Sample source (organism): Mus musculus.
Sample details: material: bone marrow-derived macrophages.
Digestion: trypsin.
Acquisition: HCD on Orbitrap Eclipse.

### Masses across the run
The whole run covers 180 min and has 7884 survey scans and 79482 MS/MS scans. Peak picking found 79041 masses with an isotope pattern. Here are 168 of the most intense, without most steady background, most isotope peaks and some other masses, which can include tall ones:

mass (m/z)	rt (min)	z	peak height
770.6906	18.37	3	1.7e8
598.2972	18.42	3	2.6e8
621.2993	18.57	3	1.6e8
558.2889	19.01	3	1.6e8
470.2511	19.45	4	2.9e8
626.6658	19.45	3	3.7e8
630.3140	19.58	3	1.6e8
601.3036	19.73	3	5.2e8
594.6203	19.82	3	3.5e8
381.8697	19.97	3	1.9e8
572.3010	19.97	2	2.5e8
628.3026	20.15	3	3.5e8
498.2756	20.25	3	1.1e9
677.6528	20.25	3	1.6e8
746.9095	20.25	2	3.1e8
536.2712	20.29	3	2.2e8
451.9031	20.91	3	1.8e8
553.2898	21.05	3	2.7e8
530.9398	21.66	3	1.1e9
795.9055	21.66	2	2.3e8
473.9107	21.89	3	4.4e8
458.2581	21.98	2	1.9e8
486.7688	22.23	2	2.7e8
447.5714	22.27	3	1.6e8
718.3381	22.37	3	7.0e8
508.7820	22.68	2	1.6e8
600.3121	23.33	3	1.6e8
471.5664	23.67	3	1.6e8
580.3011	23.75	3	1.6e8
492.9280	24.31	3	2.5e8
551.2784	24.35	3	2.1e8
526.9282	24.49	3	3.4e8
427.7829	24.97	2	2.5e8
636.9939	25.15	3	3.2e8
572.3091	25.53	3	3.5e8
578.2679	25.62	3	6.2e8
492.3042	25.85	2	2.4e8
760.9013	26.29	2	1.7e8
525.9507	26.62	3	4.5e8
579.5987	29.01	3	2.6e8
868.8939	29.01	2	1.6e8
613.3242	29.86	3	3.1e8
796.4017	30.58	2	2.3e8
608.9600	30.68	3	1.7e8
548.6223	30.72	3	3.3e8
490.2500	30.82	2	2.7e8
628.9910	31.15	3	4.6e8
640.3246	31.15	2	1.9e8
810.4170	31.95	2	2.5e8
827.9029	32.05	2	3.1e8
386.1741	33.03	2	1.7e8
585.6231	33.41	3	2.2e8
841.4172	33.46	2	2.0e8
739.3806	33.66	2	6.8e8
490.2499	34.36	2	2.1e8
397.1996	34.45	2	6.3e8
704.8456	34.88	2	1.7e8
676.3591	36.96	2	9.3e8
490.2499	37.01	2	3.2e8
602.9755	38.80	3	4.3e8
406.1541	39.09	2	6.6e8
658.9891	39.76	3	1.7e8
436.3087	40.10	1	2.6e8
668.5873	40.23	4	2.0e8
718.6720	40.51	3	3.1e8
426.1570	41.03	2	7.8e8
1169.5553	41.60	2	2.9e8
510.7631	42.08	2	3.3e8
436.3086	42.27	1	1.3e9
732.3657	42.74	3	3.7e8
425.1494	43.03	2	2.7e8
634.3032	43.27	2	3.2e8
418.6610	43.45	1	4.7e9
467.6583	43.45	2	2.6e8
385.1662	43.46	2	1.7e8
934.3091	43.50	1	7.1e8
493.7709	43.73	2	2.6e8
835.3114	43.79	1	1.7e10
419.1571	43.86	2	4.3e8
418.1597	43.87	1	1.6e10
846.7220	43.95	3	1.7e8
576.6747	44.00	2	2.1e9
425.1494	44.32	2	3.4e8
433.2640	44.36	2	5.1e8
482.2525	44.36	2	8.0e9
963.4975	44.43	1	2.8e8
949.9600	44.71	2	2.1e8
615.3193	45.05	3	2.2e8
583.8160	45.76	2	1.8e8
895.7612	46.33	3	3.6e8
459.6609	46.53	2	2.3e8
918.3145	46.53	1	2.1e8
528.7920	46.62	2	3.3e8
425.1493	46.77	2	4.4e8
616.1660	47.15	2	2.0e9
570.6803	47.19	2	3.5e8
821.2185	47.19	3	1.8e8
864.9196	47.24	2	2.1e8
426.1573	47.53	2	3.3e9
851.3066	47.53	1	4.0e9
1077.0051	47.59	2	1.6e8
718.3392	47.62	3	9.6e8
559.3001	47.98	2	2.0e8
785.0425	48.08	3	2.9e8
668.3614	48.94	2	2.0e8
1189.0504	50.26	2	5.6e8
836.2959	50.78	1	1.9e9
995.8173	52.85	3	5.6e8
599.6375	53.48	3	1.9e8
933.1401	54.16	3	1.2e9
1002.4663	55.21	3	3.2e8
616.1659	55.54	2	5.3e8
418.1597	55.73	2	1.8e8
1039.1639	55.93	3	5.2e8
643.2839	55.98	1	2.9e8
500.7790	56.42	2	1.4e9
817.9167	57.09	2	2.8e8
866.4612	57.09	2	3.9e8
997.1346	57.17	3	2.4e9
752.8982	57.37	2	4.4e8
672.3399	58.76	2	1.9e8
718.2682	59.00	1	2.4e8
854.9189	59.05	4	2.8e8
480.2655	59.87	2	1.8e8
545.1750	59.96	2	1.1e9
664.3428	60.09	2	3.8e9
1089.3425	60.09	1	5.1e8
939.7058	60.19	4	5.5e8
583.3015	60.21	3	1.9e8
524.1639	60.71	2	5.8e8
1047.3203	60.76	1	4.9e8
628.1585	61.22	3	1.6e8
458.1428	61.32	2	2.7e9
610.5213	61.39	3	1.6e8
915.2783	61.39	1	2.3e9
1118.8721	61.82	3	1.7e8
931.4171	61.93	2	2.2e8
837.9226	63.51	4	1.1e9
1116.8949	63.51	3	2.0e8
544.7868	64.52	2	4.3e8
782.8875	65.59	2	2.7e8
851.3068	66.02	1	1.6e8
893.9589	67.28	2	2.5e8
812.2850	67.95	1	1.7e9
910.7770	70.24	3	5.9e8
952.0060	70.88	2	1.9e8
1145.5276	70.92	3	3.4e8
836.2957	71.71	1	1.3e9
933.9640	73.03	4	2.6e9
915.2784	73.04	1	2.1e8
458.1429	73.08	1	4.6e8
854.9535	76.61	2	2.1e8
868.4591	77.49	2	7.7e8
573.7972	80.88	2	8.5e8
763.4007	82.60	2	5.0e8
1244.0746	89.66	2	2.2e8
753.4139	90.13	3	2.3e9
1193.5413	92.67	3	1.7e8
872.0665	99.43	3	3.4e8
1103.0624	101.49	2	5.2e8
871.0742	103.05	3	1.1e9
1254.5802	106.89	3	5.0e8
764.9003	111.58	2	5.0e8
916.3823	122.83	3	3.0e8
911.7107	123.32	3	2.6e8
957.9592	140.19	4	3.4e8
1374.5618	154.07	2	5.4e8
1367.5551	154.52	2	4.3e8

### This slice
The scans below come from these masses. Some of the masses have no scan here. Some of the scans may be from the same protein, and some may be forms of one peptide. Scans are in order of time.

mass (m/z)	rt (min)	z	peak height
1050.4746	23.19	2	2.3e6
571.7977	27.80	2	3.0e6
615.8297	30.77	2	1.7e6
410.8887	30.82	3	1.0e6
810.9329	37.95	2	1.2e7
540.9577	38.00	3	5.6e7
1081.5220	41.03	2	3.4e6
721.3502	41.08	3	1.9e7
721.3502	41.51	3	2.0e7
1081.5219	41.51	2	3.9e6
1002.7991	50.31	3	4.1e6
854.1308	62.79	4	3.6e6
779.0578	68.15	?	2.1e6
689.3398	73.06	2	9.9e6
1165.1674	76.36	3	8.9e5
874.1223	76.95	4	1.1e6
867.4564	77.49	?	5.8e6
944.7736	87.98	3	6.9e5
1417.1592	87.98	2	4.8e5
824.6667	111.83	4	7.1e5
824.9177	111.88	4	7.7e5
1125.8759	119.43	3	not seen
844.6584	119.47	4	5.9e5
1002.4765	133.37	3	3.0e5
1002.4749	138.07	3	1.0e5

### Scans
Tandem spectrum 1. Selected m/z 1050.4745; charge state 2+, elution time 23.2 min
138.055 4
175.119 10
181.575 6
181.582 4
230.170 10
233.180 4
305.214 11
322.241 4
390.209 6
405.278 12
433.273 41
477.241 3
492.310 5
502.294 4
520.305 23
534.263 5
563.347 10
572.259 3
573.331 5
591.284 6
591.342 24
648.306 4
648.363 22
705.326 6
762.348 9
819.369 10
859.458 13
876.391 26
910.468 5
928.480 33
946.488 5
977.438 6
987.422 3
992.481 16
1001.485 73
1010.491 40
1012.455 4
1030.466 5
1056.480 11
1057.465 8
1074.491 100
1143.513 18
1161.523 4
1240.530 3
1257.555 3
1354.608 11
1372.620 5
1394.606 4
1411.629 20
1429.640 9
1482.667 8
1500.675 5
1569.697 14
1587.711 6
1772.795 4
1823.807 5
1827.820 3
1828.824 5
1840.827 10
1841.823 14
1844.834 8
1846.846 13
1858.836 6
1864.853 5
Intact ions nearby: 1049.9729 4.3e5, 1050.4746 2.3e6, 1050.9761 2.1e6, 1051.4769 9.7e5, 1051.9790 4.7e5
Annotation: 175.119 (y1) | 390.209 (y4) | 477.241 (y5) | 534.263 (y6) | 591.284 (y7) | 648.306 (y8) | 705.326 (y9) | 762.348 (y10) | 819.369 (y11) | 876.391 (y12) | 977.438 (y13) | 1074.491 (y14) | 433.273 (b1) | 520.305 (b2) | 591.342 (b3) | 648.363 (b4) | 859.458 (b6) | 1056.480 (y14-H2O) | 1057.465 (y14-NH3) | 1143.513 (y15-H3PO4) | 572.259 (y15-H3PO4++) | 1257.555 (y16-H3PO4) | 1354.608 (y17-H3PO4) | 1411.629 (y18-H3PO4) | 1482.667 (y19-H3PO4) | 1569.697 (y20-H3PO4) | 502.294 (b2-H2O) | 573.331 (b3-H2O) | 928.480 (b7-H3PO4) | 405.278 (a1) | 492.310 (a2) | 563.347 (a3) | 1001.485 (p-H3PO4++) | 305.214 (whole tag)
Proposed sequence: [TMTpro]-QSAGPNS[Phospho]PTGGGGGGGSGGTR
Assignment confidence: 0.99
Protein: Zinc finger SWIM domain-containing protein 8 (Zswim8, Q3UHH1)

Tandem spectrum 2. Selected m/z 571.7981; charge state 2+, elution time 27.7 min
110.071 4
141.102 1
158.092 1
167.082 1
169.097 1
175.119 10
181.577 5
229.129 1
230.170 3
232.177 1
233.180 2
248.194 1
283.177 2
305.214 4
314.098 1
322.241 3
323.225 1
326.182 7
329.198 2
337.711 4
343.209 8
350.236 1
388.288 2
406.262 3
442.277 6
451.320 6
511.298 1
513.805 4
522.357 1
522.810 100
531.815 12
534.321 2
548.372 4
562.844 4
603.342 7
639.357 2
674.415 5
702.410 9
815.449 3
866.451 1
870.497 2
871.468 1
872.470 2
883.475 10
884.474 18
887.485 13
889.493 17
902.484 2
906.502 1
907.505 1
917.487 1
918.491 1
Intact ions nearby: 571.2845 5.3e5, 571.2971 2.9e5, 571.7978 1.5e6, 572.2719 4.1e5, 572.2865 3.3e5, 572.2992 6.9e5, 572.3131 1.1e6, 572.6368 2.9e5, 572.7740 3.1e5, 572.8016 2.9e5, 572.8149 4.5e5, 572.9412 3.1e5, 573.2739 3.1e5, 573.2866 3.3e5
Annotation: 175.119 (y1) | 343.209 (y3) | 442.277 (y4) | 406.262 (b1) | 534.321 (b2) | 158.092 (y1-NH3) | 229.129 (y2-NH3) | 326.182 (y3-NH3) | 511.298 (y5-H3PO4) | 639.357 (y6-H3PO4) | 603.342 (b3-H3PO4) | 702.410 (b4-H3PO4) | 870.497 (b6-H3PO4) | 522.810 (p-H3PO4++) | 141.102 (PA-CO internal) | 169.097 (PA internal) | 305.214 (whole tag)
Proposed sequence: [TMTpro]-TQS[Phospho]VPAR
Assignment confidence: 0.99
Protein: RAS protein activator like-3 (Rasal3, Q8C2K5)

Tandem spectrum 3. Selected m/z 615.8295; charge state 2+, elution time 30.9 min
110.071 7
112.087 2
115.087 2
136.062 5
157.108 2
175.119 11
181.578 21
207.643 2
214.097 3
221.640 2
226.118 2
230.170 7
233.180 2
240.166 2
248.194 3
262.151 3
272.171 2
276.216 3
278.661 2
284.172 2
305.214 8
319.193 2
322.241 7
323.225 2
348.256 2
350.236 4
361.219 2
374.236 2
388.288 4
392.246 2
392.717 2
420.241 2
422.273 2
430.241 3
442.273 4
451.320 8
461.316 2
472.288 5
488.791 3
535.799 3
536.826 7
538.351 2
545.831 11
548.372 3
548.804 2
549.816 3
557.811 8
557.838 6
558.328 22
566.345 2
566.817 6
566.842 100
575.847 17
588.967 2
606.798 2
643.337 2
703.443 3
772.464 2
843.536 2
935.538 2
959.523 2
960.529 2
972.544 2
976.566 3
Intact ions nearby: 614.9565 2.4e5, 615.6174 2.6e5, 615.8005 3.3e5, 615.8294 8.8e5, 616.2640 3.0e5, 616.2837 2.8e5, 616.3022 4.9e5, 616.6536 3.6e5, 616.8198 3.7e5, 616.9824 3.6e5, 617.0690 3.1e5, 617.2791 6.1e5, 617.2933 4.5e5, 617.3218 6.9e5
Annotation: 175.119 (y1) | 262.151 (y2) | 361.219 (y3) | 461.316 (b1) | 703.443 (b3) | 157.108 (y1-H2O) | 430.241 (y4-H3PO4) | 772.464 (b4-H3PO4) | 566.842 (p-H3PO4++) | 112.087 (Imm-R-NH3) | 305.214 (whole tag)
Proposed sequence: [TMTpro]-RLES[Phospho]VSR
Assignment confidence: 0.99
Protein: Multidrug resistance-associated protein 1 (Abcc1, O35379) (or a close relative)

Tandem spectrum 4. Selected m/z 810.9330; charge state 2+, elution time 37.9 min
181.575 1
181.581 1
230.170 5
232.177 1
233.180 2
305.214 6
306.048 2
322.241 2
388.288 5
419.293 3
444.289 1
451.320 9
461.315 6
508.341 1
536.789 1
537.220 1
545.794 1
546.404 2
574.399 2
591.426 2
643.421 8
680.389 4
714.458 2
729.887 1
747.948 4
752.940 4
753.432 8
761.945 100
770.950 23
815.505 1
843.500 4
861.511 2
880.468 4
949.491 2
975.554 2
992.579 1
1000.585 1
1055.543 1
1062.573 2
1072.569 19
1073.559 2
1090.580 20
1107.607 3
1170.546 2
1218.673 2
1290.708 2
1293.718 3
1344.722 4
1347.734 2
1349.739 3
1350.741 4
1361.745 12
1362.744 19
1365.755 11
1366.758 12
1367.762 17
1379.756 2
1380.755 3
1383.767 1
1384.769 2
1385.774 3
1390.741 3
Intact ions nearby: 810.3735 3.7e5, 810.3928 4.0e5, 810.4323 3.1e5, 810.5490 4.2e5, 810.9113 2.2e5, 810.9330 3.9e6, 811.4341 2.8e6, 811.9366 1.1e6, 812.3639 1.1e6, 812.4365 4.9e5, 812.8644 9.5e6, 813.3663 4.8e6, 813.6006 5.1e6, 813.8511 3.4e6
Annotation: 451.320 (y1) | 680.389 (y4) | 880.468 (y6) | 461.315 (b1) | 574.399 (b2) | 1170.546 (b8) | 949.491 (y7-H3PO4) | 1062.573 (y8-H3PO4) | 643.421 (b3-H3PO4) | 714.458 (b4-H3PO4) | 843.500 (b5-H3PO4) | 1072.569 (b8-H3PO4) | 536.789 (b8-H3PO4++) | 546.404 (a2) | 761.945 (p-H3PO4++) | 305.214 (whole tag)
Proposed sequence: [TMTpro]-RLS[Phospho]AEGGDK[TMTpro]
Assignment confidence: 0.99
Protein: Zinc finger SWIM domain-containing protein 8 (Zswim8, Q3UHH1)

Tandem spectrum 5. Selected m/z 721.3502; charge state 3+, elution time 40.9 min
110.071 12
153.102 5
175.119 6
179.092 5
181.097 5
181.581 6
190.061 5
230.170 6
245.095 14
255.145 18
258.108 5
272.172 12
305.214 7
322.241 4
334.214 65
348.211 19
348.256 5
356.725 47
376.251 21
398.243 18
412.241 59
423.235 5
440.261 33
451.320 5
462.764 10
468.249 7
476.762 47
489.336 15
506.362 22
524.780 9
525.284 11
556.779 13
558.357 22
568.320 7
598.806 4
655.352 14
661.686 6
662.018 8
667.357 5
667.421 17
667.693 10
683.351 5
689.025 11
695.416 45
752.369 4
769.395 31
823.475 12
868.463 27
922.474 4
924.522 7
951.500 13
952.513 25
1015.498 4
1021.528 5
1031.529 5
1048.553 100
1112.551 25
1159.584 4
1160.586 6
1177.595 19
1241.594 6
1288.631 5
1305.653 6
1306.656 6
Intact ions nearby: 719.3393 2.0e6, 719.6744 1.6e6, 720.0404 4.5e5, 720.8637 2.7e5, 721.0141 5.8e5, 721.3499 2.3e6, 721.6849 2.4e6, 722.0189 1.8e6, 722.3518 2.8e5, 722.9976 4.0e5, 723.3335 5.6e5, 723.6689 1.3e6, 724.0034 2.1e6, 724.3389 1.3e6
Annotation: 175.119 (y1) | 272.172 (y2) | 440.261 (y4) | 568.320 (y5) | 655.352 (y6) | 769.395 (y7) | 868.463 (y8) | 1015.498 (y9) | 1112.551 (y10) | 556.779 (y10++) | 1241.594 (y11) | 376.251 (b1) | 489.336 (b2) | 255.145 (y2-NH3) | 423.235 (y4-NH3) | 752.369 (y7-NH3) | 951.500 (y9-CH4SO) | 1048.553 (y10-CH4SO) | 524.780 (y10-CH4SO++) | 1177.595 (y11-CH4SO) | 1305.653 (y12-CH4SO) | 558.357 (b3-H3PO4) | 695.416 (b4-H3PO4) | 348.211 (b4-H3PO4++) | 823.475 (b5-H3PO4) | 412.241 (b5-H3PO4++) | 952.513 (b6-H3PO4) | 476.762 (b6-H3PO4++) | 525.284 (b7-H3PO4++) | 598.806 (b8-H3PO4++) | 348.256 (a1) | 245.095 (PM[Oxidation] internal) | 258.108 (QE internal) | 110.071 (Imm-H) | 305.214 (whole tag) | 1306.656 (y12-CH4SO isotope)
Proposed sequence: [TMTpro]-ALS[Phospho]HQEPM[Oxidation]VNSQPAPR
Assignment confidence: 0.99
Protein: RAS protein activator like-3 (Rasal3, Q8C2K5)

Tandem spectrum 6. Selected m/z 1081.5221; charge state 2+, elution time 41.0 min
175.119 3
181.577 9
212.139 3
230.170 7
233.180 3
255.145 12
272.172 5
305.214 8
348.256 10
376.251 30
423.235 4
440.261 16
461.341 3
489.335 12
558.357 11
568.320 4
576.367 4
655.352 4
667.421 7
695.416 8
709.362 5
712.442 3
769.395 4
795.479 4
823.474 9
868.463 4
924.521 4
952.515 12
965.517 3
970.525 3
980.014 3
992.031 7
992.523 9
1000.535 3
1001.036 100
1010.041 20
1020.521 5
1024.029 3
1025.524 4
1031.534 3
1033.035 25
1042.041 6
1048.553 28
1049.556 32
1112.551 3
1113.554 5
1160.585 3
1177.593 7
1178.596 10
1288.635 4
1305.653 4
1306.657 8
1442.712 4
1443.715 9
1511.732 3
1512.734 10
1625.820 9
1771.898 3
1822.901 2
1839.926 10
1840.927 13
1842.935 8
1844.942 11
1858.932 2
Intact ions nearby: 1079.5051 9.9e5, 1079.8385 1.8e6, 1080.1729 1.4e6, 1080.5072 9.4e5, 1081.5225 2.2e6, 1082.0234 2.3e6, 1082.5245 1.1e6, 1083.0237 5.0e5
The same neutral mass as scan 5, at another charge and at about the same time. The peaks in common include that scan's y1, y2, y4, y5, y6, y7, y8 and y10.
Annotation: 175.119 (y1) | 272.172 (y2) | 440.261 (y4) | 568.320 (y5) | 655.352 (y6) | 769.395 (y7) | 868.463 (y8) | 1112.551 (y10) | 376.251 (b1) | 489.335 (b2) | 255.145 (y2-NH3) | 423.235 (y4-NH3) | 1048.553 (y10-CH4SO) | 1177.593 (y11-CH4SO) | 1305.653 (y12-CH4SO) | 1442.712 (y13-CH4SO) | 558.357 (b3-H3PO4) | 695.416 (b4-H3PO4) | 823.474 (b5-H3PO4) | 952.515 (b6-H3PO4) | 348.256 (a1) | 461.341 (a2) | 305.214 (whole tag) | 1049.556 (y10-CH4SO isotope)
Proposed sequence: [TMTpro]-ALS[Phospho]HQEPM[Oxidation]VNSQPAPR
Assignment confidence: 0.99
Protein: RAS protein activator like-3 (Rasal3, Q8C2K5)

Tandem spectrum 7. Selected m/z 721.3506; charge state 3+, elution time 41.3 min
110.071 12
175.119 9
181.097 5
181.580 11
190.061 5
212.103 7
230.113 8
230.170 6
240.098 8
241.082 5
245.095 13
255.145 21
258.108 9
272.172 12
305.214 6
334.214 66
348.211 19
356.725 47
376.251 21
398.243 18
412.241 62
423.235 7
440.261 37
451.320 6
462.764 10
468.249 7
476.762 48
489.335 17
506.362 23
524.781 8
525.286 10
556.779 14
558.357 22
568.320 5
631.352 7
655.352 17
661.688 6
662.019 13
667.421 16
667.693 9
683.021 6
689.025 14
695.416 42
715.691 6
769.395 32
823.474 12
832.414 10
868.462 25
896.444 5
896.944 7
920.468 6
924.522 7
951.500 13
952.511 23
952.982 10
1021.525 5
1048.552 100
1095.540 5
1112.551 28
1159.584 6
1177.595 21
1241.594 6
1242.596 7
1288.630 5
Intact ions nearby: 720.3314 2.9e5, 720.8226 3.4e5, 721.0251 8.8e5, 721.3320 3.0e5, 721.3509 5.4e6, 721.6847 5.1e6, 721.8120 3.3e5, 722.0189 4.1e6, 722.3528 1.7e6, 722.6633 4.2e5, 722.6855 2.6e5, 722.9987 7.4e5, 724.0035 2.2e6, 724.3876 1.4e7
The same neutral mass as scan 6, in a different charge state and at about the same time. The peaks in common include that scan's y1, y2, y4, y5, y6, y7, y8 and y10.
Annotation: 175.119 (y1) | 272.172 (y2) | 440.261 (y4) | 568.320 (y5) | 655.352 (y6) | 769.395 (y7) | 868.462 (y8) | 1112.551 (y10) | 556.779 (y10++) | 1241.594 (y11) | 376.251 (b1) | 489.335 (b2) | 255.145 (y2-NH3) | 423.235 (y4-NH3) | 951.500 (y9-CH4SO) | 1048.552 (y10-CH4SO) | 524.781 (y10-CH4SO++) | 1177.595 (y11-CH4SO) | 558.357 (b3-H3PO4) | 695.416 (b4-H3PO4) | 348.211 (b4-H3PO4++) | 823.474 (b5-H3PO4) | 412.241 (b5-H3PO4++) | 952.511 (b6-H3PO4) | 476.762 (b6-H3PO4++) | 525.286 (b7-H3PO4++) | 896.944 (b14-H3PO4++) | 230.113 (QE-CO internal) | 240.098 (QE-H2O internal) | 245.095 (PM[Oxidation] internal) | 258.108 (QE internal) | 110.071 (Imm-H) | 305.214 (whole tag) | 1242.596 (y11 isotope)
Proposed sequence: [TMTpro]-ALS[Phospho]HQEPM[Oxidation]VNSQPAPR
Assignment confidence: 0.99
Protein: RAS protein activator like-3 (Rasal3, Q8C2K5)

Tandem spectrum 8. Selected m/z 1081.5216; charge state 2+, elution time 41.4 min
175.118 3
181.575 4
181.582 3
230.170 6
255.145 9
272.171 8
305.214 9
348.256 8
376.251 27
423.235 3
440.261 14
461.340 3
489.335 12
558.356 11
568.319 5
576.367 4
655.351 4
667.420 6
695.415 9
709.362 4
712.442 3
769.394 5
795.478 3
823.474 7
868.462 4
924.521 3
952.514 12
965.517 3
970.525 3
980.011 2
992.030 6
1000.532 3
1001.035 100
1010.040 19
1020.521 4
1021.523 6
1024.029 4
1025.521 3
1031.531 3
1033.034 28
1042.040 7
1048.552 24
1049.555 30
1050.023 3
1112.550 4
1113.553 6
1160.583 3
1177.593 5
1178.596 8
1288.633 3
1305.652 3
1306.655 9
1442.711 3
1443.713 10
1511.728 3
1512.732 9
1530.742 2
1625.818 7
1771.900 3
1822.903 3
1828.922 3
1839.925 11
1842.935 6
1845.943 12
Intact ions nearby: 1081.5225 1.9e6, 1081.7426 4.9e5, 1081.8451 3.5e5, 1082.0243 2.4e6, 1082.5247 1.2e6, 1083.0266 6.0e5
The same neutral mass as scan 5, in a different charge state. Recurring here: scan 5's y1, y2, y4, y5, y6, y7, y8 and y10.
Annotation: 175.118 (y1) | 272.171 (y2) | 440.261 (y4) | 568.319 (y5) | 655.351 (y6) | 769.394 (y7) | 868.462 (y8) | 1112.550 (y10) | 376.251 (b1) | 489.335 (b2) | 255.145 (y2-NH3) | 423.235 (y4-NH3) | 1048.552 (y10-CH4SO) | 1177.593 (y11-CH4SO) | 1305.652 (y12-CH4SO) | 1442.711 (y13-CH4SO) | 558.356 (b3-H3PO4) | 695.415 (b4-H3PO4) | 823.474 (b5-H3PO4) | 952.514 (b6-H3PO4) | 348.256 (a1) | 461.340 (a2) | 305.214 (whole tag) | 1049.555 (y10-CH4SO isotope) | 1178.596 (y11-CH4SO isotope)
Proposed sequence: [TMTpro]-ALS[Phospho]HQEPM[Oxidation]VNSQPAPR
Assignment confidence: 0.99
Protein: RAS protein activator like-3 (Rasal3, Q8C2K5)

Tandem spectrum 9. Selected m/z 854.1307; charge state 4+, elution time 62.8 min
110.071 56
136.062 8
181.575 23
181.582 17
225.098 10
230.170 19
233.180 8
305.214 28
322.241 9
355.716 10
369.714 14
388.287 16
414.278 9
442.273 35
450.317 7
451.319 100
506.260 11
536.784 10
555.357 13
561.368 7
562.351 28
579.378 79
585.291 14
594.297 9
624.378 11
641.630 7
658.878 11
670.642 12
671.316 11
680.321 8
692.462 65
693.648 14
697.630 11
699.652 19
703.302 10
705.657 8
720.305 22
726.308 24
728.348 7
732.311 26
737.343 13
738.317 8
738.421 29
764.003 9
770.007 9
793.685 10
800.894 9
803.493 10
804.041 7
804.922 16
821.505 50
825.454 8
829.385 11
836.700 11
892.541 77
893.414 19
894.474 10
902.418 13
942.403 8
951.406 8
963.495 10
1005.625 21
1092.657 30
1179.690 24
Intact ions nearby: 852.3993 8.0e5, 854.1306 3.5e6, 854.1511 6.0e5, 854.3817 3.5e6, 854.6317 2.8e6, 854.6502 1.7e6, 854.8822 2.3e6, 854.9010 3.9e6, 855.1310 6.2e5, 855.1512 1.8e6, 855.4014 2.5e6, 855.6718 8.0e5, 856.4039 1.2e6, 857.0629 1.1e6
Annotation: 451.319 (y1) | 579.378 (y2) | 692.462 (y3) | 821.505 (y4) | 892.541 (y5) | 1005.625 (y6) | 1092.657 (y7) | 1179.690 (y8) | 658.878 (y9++) | 442.273 (b1) | 555.357 (b2) | 561.368 (y2-H2O) | 562.351 (y2-NH3) | 803.493 (y4-H2O) | 624.378 (b3-H3PO4) | 738.421 (b4-H3PO4) | 369.714 (b4-H3PO4++) | 825.454 (b5-H3PO4) | 738.317 (b11-H3PO4++) | 414.278 (a1) | 225.098 (HS internal) | 110.071 (Imm-H) | 305.214 (whole tag)
Proposed sequence: [TMTpro]-HLS[Phospho]NSSS[Phospho]HSGDTS[Phospho]QQHSSIAELQK[TMTpro]
Assignment confidence: 0.15
Alternative assignments: [TMTpro]-HLS[Phospho]NSSSHS[Phospho]GDTS[Phospho]QQHSSIAELQK[TMTpro] - 0.10; [TMTpro]-HLS[Phospho]NSS[Phospho]SHSGDTS[Phospho]QQHSSIAELQK[TMTpro] - 0.10; [TMTpro]-HLS[Phospho]NSSS[Phospho]HSGDT[Phospho]SQQHSSIAELQK[TMTpro] - 0.10
Protein: Multidrug resistance-associated protein 1 (Abcc1, O35379), if the peptide is right

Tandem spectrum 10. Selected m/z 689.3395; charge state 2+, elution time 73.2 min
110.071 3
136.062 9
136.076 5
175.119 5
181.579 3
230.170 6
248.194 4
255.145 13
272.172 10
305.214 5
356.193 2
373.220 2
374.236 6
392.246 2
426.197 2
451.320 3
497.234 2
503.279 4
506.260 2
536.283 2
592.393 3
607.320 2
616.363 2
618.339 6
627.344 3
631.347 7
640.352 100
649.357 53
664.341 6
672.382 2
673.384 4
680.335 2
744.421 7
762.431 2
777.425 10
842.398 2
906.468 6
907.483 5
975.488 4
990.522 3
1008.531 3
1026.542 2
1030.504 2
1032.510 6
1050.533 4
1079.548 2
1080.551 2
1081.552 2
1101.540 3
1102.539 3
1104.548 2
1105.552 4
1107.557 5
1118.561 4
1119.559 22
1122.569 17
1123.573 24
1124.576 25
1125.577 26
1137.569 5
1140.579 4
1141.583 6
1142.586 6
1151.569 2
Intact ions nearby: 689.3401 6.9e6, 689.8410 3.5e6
Annotation: 175.119 (y1) | 272.172 (y2) | 373.220 (y3) | 536.283 (y4) | 607.320 (y5) | 664.341 (y6) | 777.425 (y7) | 906.468 (y8) | 842.398 (b5) | 255.145 (y2-NH3) | 356.193 (y3-NH3) | 503.279 (b2-H3PO4) | 616.363 (b3-H3PO4) | 673.384 (b4-H3PO4) | 744.421 (b5-H3PO4) | 907.483 (b6-H3PO4) | 1008.531 (b7-H3PO4) | 640.352 (p-H3PO4++) | 680.335 (p-H2O++) | 136.076 (Imm-Y) | 305.214 (whole tag)
Proposed sequence: [TMTpro]-S[Phospho]ELGAYTPR
Assignment confidence: 0.99
Protein: RAS protein activator like-3 (Rasal3, Q8C2K5)

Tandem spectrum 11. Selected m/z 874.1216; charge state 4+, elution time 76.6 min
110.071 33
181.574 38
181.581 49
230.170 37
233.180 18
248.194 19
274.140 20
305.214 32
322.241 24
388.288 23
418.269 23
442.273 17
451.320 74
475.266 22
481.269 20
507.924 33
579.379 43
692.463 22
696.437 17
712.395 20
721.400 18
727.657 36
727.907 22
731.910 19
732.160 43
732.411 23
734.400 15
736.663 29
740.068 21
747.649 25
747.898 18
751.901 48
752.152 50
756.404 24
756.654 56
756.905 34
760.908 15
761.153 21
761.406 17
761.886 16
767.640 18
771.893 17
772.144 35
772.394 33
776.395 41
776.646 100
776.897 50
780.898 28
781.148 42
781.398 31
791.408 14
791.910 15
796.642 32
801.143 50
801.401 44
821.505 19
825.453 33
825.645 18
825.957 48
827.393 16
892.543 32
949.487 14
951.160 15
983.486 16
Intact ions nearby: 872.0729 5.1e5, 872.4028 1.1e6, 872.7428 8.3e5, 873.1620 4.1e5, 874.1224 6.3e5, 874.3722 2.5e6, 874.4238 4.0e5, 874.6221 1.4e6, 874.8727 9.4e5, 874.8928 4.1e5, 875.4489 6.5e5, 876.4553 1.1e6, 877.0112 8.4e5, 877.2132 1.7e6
Annotation: -
Proposed sequence: unassigned

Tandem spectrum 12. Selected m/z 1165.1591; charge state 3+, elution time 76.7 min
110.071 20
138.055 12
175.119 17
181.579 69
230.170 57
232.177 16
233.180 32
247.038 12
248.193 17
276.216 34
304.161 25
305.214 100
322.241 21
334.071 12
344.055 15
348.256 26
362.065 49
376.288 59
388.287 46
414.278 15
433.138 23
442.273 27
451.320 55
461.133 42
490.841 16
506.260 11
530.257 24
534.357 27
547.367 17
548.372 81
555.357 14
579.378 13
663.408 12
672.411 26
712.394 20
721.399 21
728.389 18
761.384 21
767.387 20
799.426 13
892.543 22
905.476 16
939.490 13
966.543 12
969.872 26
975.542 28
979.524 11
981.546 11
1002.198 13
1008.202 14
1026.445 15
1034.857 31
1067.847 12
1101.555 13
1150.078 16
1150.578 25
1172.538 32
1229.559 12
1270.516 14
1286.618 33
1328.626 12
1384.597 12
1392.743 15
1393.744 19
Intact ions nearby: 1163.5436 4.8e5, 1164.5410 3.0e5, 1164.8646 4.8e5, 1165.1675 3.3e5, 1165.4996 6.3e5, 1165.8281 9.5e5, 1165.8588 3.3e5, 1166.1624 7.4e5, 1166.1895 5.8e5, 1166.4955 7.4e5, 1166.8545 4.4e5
Annotation: -
Proposed sequence: unknown

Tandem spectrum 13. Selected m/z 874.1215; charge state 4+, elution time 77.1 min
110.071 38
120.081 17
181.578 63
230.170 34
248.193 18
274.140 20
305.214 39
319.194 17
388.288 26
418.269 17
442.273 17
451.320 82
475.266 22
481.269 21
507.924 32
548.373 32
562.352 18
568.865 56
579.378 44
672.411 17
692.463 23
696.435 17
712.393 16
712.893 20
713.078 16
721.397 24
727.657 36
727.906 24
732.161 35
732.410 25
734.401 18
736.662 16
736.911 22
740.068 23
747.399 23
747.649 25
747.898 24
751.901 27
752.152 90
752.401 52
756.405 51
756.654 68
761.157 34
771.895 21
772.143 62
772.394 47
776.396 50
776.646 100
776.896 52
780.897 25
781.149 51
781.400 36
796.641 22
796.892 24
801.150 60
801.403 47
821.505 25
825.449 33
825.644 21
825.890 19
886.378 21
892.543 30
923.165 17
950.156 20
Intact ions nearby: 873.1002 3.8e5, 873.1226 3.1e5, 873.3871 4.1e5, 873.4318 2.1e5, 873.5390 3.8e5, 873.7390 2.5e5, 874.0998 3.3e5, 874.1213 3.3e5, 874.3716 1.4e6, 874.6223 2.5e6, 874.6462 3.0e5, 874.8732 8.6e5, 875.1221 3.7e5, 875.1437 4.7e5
Annotation: -
Proposed sequence: no peptide assigned

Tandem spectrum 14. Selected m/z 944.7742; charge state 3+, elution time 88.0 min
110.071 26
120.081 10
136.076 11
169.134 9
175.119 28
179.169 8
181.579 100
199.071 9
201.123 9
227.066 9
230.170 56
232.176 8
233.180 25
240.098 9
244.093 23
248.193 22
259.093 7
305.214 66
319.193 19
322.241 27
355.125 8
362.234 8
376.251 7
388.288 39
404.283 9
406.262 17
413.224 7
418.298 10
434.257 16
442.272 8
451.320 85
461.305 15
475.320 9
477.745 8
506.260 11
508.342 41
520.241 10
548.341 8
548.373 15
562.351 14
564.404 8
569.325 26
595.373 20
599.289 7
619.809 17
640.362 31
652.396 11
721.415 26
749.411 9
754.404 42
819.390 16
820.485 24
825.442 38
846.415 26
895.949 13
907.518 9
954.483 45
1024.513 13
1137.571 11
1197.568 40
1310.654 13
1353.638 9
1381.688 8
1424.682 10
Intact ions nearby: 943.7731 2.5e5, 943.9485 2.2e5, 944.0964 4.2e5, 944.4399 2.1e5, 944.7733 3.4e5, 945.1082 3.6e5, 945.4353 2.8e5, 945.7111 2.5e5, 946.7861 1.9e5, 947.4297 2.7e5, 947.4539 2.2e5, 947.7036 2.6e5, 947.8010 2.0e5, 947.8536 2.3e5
Annotation: 451.320 (y1) | 508.342 (y2) | 595.373 (y3) | 652.396 (y4) | 819.390 (y5) | 406.262 (b1) | 569.325 (b2) | 640.362 (b3) | 754.404 (b4) | 825.442 (b5) | 954.483 (b6) | 1197.568 (b8) | 1310.654 (b9) | 1381.688 (b10) | 721.415 (y5-H3PO4) | 820.485 (y6-H3PO4) | 907.518 (y7-H3PO4) | 1137.571 (y9-H3PO4) | 1353.638 (y11-H3PO4) | 1424.682 (y12-H3PO4) | 244.093 (QD internal) | 136.076 (Imm-Y) | 305.214 (whole tag)
Proposed sequence: [TMTpro]-TYANAEQDLASEDDSVS[Phospho]GSGK[TMTpro]
Assignment confidence: 0.99
Protein: Multidrug resistance-associated protein 1 (Abcc1, O35379)

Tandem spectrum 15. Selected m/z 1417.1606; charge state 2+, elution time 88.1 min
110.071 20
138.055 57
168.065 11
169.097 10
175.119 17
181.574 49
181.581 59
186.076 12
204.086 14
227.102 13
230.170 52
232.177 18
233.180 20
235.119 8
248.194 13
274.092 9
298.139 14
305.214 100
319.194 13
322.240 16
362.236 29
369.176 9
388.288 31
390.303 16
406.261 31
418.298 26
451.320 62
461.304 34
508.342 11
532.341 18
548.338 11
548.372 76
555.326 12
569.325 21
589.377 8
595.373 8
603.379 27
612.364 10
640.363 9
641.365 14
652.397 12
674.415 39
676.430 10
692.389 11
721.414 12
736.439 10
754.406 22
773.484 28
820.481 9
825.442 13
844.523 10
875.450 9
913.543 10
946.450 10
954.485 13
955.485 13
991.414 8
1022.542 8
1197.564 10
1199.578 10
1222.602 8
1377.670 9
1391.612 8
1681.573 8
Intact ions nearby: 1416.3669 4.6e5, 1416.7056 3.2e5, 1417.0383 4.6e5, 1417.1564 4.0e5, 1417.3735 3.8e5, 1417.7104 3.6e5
Annotation: 451.320 (y1) | 508.342 (y2) | 595.373 (y3) | 652.397 (y4) | 406.261 (b1) | 569.325 (b2) | 640.363 (b3) | 754.406 (b4) | 825.442 (b5) | 954.485 (b6) | 1197.564 (b8) | 721.414 (y5-H3PO4) | 820.481 (y6-H3PO4) | 1022.542 (y8-H3PO4) | 612.364 (a3) | 305.214 (whole tag) | 641.365 (b3 isotope) | 955.485 (b6 isotope)
Proposed sequence: [TMTpro]-TYANAEQDLASEDDSVS[Phospho]GSGK[TMTpro] with an M+1 precursor
Assignment confidence: 0.95
Protein: Multidrug resistance-associated protein 1 (Abcc1, O35379)

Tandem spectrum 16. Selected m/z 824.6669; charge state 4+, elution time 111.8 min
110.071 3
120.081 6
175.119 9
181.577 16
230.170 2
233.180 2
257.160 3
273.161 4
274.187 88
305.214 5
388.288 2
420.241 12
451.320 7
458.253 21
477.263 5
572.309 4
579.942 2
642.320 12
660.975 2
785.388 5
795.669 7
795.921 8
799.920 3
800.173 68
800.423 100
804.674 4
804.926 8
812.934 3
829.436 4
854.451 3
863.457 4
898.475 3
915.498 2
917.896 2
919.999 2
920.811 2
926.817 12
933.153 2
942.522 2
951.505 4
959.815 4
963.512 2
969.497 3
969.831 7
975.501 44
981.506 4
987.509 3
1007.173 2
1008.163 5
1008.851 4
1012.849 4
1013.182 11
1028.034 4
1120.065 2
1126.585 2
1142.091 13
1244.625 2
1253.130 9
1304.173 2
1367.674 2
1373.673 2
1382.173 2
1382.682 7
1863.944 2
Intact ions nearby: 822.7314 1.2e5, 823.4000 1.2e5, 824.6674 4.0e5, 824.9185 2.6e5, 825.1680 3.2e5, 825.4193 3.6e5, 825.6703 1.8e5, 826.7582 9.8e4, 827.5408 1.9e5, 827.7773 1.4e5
Annotation: 175.119 (y1) | 274.187 (y2) | 273.161 (y4++) | 915.498 (y8) | 458.253 (y8++) | 572.309 (y10++) | 987.509 (y18++) | 785.388 (y21+++) | 420.241 (b1) | 477.263 (b2) | 829.436 (b6) | 942.522 (b7) | 1008.163 (b26+++) | 257.160 (y2-NH3) | 898.475 (y8-NH3) | 1126.585 (y10-NH3) | 812.934 (b14-H3PO4++) | 863.457 (b15-H3PO4++) | 919.999 (b16-H3PO4++) | 963.512 (b17-H3PO4++) | 1028.034 (b18-H3PO4++) | 1142.091 (b20-H3PO4++) | 800.173 (p-H3PO4++++) | 305.214 (whole tag) | 800.423 (p-H3PO4++++ isotope)
Proposed sequence: [TMTpro]-DGPPSALGS[Phospho]RESLATLSELDLGAERDVR
Assignment confidence: 0.85
Alternative assignments: [TMTpro]-DGPPSALGSRES[Phospho]LATLSELDLGAERDVR - 0.10
Protein: RAS protein activator like-3 (Rasal3, Q8C2K5)

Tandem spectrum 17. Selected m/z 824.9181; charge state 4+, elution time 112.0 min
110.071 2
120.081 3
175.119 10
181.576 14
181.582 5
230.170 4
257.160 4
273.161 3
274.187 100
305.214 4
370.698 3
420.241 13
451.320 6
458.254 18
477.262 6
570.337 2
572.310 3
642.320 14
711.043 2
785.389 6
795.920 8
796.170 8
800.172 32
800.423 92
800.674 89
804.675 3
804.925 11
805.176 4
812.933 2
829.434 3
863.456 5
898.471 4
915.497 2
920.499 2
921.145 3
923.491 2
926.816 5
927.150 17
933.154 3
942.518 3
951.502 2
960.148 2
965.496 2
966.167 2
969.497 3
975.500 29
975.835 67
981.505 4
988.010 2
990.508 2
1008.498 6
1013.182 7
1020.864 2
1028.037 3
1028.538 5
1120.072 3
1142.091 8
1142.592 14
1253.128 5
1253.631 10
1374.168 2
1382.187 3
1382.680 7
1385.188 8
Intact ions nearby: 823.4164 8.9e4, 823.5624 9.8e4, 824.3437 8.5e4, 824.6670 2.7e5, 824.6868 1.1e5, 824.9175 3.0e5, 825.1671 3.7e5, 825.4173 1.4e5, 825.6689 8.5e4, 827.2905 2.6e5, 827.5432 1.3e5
Annotation: 175.119 (y1) | 274.187 (y2) | 273.161 (y4++) | 915.497 (y8) | 458.254 (y8++) | 572.310 (y10++) | 785.389 (y21+++) | 420.241 (b1) | 477.262 (b2) | 829.434 (b6) | 942.518 (b7) | 257.160 (y2-NH3) | 898.471 (y8-NH3) | 812.933 (b14-H3PO4++) | 863.456 (b15-H3PO4++) | 1028.037 (b18-H3PO4++) | 1142.091 (b20-H3PO4++) | 800.172 (p-H3PO4++++) | 305.214 (whole tag) | 800.423 (p-H3PO4++++ isotope) | 800.674 (p-H3PO4++++ 2nd isotope) | 1028.538 (b18-H3PO4++ isotope) | 1142.592 (b20-H3PO4++ isotope)
Proposed sequence: [TMTpro]-DGPPSALGS[Phospho]RESLATLSELDLGAERDVR with an M+1 precursor
Assignment confidence: 0.45
Alternative assignments: [TMTpro]-DGPPSALGSRES[Phospho]LATLSELDLGAERDVR with an M+1 precursor - 0.35
Protein: RAS protein activator like-3 (Rasal3, Q8C2K5), if the peptide is right

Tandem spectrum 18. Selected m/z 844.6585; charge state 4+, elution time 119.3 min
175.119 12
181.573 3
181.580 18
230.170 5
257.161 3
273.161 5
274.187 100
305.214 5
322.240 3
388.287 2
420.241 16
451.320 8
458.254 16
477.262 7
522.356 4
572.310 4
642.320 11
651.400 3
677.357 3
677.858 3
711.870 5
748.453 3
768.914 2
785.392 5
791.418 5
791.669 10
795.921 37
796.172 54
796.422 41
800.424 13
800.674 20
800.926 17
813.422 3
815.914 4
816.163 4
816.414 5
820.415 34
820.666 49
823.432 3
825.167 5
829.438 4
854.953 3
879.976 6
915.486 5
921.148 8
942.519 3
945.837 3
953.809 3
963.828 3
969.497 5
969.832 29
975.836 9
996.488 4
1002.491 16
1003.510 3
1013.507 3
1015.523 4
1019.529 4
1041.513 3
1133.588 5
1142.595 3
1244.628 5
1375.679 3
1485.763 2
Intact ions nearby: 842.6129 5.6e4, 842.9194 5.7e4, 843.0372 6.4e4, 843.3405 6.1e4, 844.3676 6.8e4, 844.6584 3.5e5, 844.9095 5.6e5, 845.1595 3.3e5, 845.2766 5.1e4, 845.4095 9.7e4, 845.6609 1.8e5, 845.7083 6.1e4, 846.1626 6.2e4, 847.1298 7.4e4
Annotation: 175.119 (y1) | 274.187 (y2) | 273.161 (y4++) | 458.254 (y8++) | 572.310 (y10++) | 642.320 (y17+++) | 420.241 (b1) | 477.262 (b2) | 829.438 (b6) | 942.519 (b7) | 257.161 (y2-NH3) | 785.392 (y7-NH3) | 1013.507 (y9-NH3) | 677.357 (b11-H3PO4++) | 305.214 (whole tag) | 677.858 (b11-H3PO4++ isotope)
Proposed sequence: [TMTpro]-DGPPSALGS[Phospho]RESLATLS[Phospho]ELDLGAERDVR
Assignment confidence: 0.40
Alternative assignments: [TMTpro]-DGPPSALGS[Phospho]RES[Phospho]LATLSELDLGAERDVR - 0.20; [TMTpro]-DGPPSALGS[Phospho]RESLAT[Phospho]LSELDLGAERDVR - 0.15; [TMTpro]-DGPPSALGSRES[Phospho]LATLS[Phospho]ELDLGAERDVR - 0.05
Protein: RAS protein activator like-3 (Rasal3, Q8C2K5), if the peptide is right

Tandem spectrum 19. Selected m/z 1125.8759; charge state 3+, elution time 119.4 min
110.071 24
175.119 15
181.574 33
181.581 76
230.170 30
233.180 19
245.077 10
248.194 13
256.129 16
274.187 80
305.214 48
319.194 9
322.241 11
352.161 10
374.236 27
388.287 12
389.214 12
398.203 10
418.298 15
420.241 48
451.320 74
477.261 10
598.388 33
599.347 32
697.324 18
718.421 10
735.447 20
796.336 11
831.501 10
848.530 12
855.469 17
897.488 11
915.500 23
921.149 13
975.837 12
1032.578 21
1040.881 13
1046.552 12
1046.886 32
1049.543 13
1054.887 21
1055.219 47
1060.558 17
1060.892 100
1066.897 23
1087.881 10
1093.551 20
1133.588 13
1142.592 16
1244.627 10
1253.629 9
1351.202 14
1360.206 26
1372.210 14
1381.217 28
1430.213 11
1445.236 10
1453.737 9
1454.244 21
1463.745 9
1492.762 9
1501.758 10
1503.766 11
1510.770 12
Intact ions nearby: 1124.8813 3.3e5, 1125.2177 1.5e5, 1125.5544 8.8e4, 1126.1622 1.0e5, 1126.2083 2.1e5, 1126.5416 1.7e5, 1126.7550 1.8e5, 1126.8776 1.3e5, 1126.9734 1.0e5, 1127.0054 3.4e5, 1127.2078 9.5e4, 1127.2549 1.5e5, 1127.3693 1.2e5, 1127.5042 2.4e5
Annotation: 175.119 (y1) | 274.187 (y2) | 389.214 (y3) | 915.500 (y8) | 420.241 (b1) | 477.261 (b2) | 897.488 (y8-H2O) | 305.214 (whole tag)
Proposed sequence: [TMTpro]-DGPPS[Phospho]ALGSRESLATLS[Phospho]ELDLGAERDVR
Assignment confidence: 0.20
Alternative assignments: [TMTpro]-DGPPS[Phospho]ALGS[Phospho]RESLATLSELDLGAERDVR - 0.10; [TMTpro]-DGPPS[Phospho]ALGSRES[Phospho]LATLSELDLGAERDVR - 0.10; [TMTpro]-DGPPS[Phospho]ALGSRESLAT[Phospho]LSELDLGAERDVR - 0.10
Protein: RAS protein activator like-3 (Rasal3, Q8C2K5), if the peptide is right

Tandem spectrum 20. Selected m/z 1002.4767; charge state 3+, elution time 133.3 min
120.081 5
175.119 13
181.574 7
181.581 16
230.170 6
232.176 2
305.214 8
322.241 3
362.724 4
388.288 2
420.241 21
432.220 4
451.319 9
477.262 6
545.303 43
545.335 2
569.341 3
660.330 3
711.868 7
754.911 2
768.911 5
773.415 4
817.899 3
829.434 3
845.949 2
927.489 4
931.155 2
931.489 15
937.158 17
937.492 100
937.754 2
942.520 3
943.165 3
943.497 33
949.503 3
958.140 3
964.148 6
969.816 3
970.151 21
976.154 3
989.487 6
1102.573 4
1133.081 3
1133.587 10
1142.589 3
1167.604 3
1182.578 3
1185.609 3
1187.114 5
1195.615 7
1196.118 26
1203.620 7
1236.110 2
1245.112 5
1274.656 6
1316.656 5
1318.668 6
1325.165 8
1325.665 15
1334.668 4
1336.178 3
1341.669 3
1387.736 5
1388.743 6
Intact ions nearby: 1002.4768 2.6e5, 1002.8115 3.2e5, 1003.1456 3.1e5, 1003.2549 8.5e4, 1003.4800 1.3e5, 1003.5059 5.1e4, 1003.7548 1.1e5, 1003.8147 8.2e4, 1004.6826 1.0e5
Against scan 16, the neutral mass is about 290.23 Da lighter. Recurring here: scan 16's b1, b2, b6, b7 and y1.
Annotation: 175.119 (y1) | 432.220 (y4) | 545.303 (y5) | 660.330 (y6) | 773.415 (y7) | 989.487 (y9) | 1102.573 (y10) | 1203.620 (y11) | 1274.656 (y12) | 1387.736 (y13) | 420.241 (b1) | 477.262 (b2) | 829.434 (b6) | 942.520 (b7) | 1185.609 (y11-H2O) | 969.816 (p-H3PO4+++) | 305.214 (whole tag) | 1388.743 (y13 isotope)
Proposed sequence: [TMTpro]-DGPPSALGS[Phospho]RES[Phospho]LATLSELDLGAER
Assignment confidence: 0.95
Protein: RAS protein activator like-3 (Rasal3, Q8C2K5)

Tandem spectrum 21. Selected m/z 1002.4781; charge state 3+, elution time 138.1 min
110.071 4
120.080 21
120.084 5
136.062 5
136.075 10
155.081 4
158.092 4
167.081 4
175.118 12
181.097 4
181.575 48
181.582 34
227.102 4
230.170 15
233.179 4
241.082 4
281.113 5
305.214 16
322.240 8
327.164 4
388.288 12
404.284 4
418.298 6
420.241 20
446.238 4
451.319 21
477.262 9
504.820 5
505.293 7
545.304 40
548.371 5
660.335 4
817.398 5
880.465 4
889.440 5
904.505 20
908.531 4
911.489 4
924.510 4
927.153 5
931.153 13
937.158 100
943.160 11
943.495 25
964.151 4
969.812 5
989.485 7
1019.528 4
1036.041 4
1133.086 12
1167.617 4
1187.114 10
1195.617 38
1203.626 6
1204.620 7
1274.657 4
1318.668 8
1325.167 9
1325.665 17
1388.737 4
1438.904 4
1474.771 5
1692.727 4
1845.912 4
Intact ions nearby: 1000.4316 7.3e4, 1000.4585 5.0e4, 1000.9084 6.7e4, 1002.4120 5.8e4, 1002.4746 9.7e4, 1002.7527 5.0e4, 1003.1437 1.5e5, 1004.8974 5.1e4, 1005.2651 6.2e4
The same precursor as scan 20, but 5 min later. A modification may sit on another residue here, which would move the fragments between the two sites. The peaks in common include that scan's b1, b2, y1, y5, y6, y9, y11 and y12.
Annotation: 175.118 (y1) | 545.304 (y5) | 660.335 (y6) | 989.485 (y9) | 1203.626 (y11) | 1274.657 (y12) | 1474.771 (y14) | 880.465 (y16++) | 420.241 (b1) | 477.262 (b2) | 158.092 (y1-NH3) | 924.510 (b7-H3PO4) | 817.398 (b13-H3PO4++) | 969.812 (p-H3PO4+++) | 305.214 (whole tag) | 1204.620 (y11 isotope)
Proposed sequence: [TMTpro]-DGPPS[Phospho]ALGS[Phospho]RESLATLSELDLGAER
Assignment confidence: 0.85
Protein: RAS protein activator like-3 (Rasal3, Q8C2K5)

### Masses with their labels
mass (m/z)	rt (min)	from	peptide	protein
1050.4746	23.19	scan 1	[TMTpro]-QSAGPNS[Phospho]PTGGGGGGGSGGTR	Zswim8
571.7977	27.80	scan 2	[TMTpro]-TQS[Phospho]VPAR	Rasal3
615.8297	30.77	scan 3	[TMTpro]-RLES[Phospho]VSR	Abcc1 (or a close relative)
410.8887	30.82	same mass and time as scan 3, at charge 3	[TMTpro]-RLES[Phospho]VSR	Abcc1 (or a close relative)
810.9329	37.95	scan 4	[TMTpro]-RLS[Phospho]AEGGDK[TMTpro]	Zswim8
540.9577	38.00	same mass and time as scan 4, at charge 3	[TMTpro]-RLS[Phospho]AEGGDK[TMTpro]	Zswim8
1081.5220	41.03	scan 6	[TMTpro]-ALS[Phospho]HQEPM[Oxidation]VNSQPAPR	Rasal3
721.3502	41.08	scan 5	[TMTpro]-ALS[Phospho]HQEPM[Oxidation]VNSQPAPR	Rasal3
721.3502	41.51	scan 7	[TMTpro]-ALS[Phospho]HQEPM[Oxidation]VNSQPAPR	Rasal3
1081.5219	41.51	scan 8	[TMTpro]-ALS[Phospho]HQEPM[Oxidation]VNSQPAPR	Rasal3
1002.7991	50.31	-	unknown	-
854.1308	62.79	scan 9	[TMTpro]-HLS[Phospho]NSSS[Phospho]HSGDTS[Phospho]QQHSSIAELQK[TMTpro] (only a guess)	Abcc1, if the peptide is right
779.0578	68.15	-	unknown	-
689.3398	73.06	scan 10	[TMTpro]-S[Phospho]ELGAYTPR	Rasal3
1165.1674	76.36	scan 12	unknown	-
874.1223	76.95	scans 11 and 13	unknown	-
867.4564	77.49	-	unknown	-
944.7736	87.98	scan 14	[TMTpro]-TYANAEQDLASEDDSVS[Phospho]GSGK[TMTpro]	Abcc1
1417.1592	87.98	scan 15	[TMTpro]-TYANAEQDLASEDDSVS[Phospho]GSGK[TMTpro] with an M+1 precursor	Abcc1
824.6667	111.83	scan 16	[TMTpro]-DGPPSALGS[Phospho]RESLATLSELDLGAERDVR (site uncertain)	Rasal3
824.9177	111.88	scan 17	[TMTpro]-DGPPSALGS[Phospho]RESLATLSELDLGAERDVR with an M+1 precursor (only a guess)	Rasal3, if the peptide is right
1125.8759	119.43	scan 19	[TMTpro]-DGPPS[Phospho]ALGSRESLATLS[Phospho]ELDLGAERDVR (only a guess)	Rasal3, if the peptide is right
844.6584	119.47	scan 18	[TMTpro]-DGPPSALGS[Phospho]RESLATLS[Phospho]ELDLGAERDVR (only a guess)	Rasal3, if the peptide is right
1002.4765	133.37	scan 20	[TMTpro]-DGPPSALGS[Phospho]RES[Phospho]LATLSELDLGAER	Rasal3
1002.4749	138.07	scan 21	[TMTpro]-DGPPS[Phospho]ALGS[Phospho]RESLATLSELDLGAER	Rasal3

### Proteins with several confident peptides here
- Scans 1 and 4: 2 peptides of Zinc finger SWIM domain-containing protein 8 (Zswim8, Q3UHH1). These scans cover residues 47-67 and 562-570 of its 1832 residues.
- Scans 2, 5, 6, 7, 8, 10, 16, 20 and 21: 5 peptides of RAS protein activator like-3 (Rasal3, Q8C2K5). These scans cover residues 72-87, 239-275 and 843-849 of its 1041 residues. Scans 17, 18 and 19 may belong here too.
- Scans 3, 14 and 15: 2 peptides of Multidrug resistance-associated protein 1 (Abcc1, O35379). These scans cover residues 868-888 and 1139-1145 of its 1528 residues. 1 of the peptides could also come from a close relative. Scan 9 may belong here too.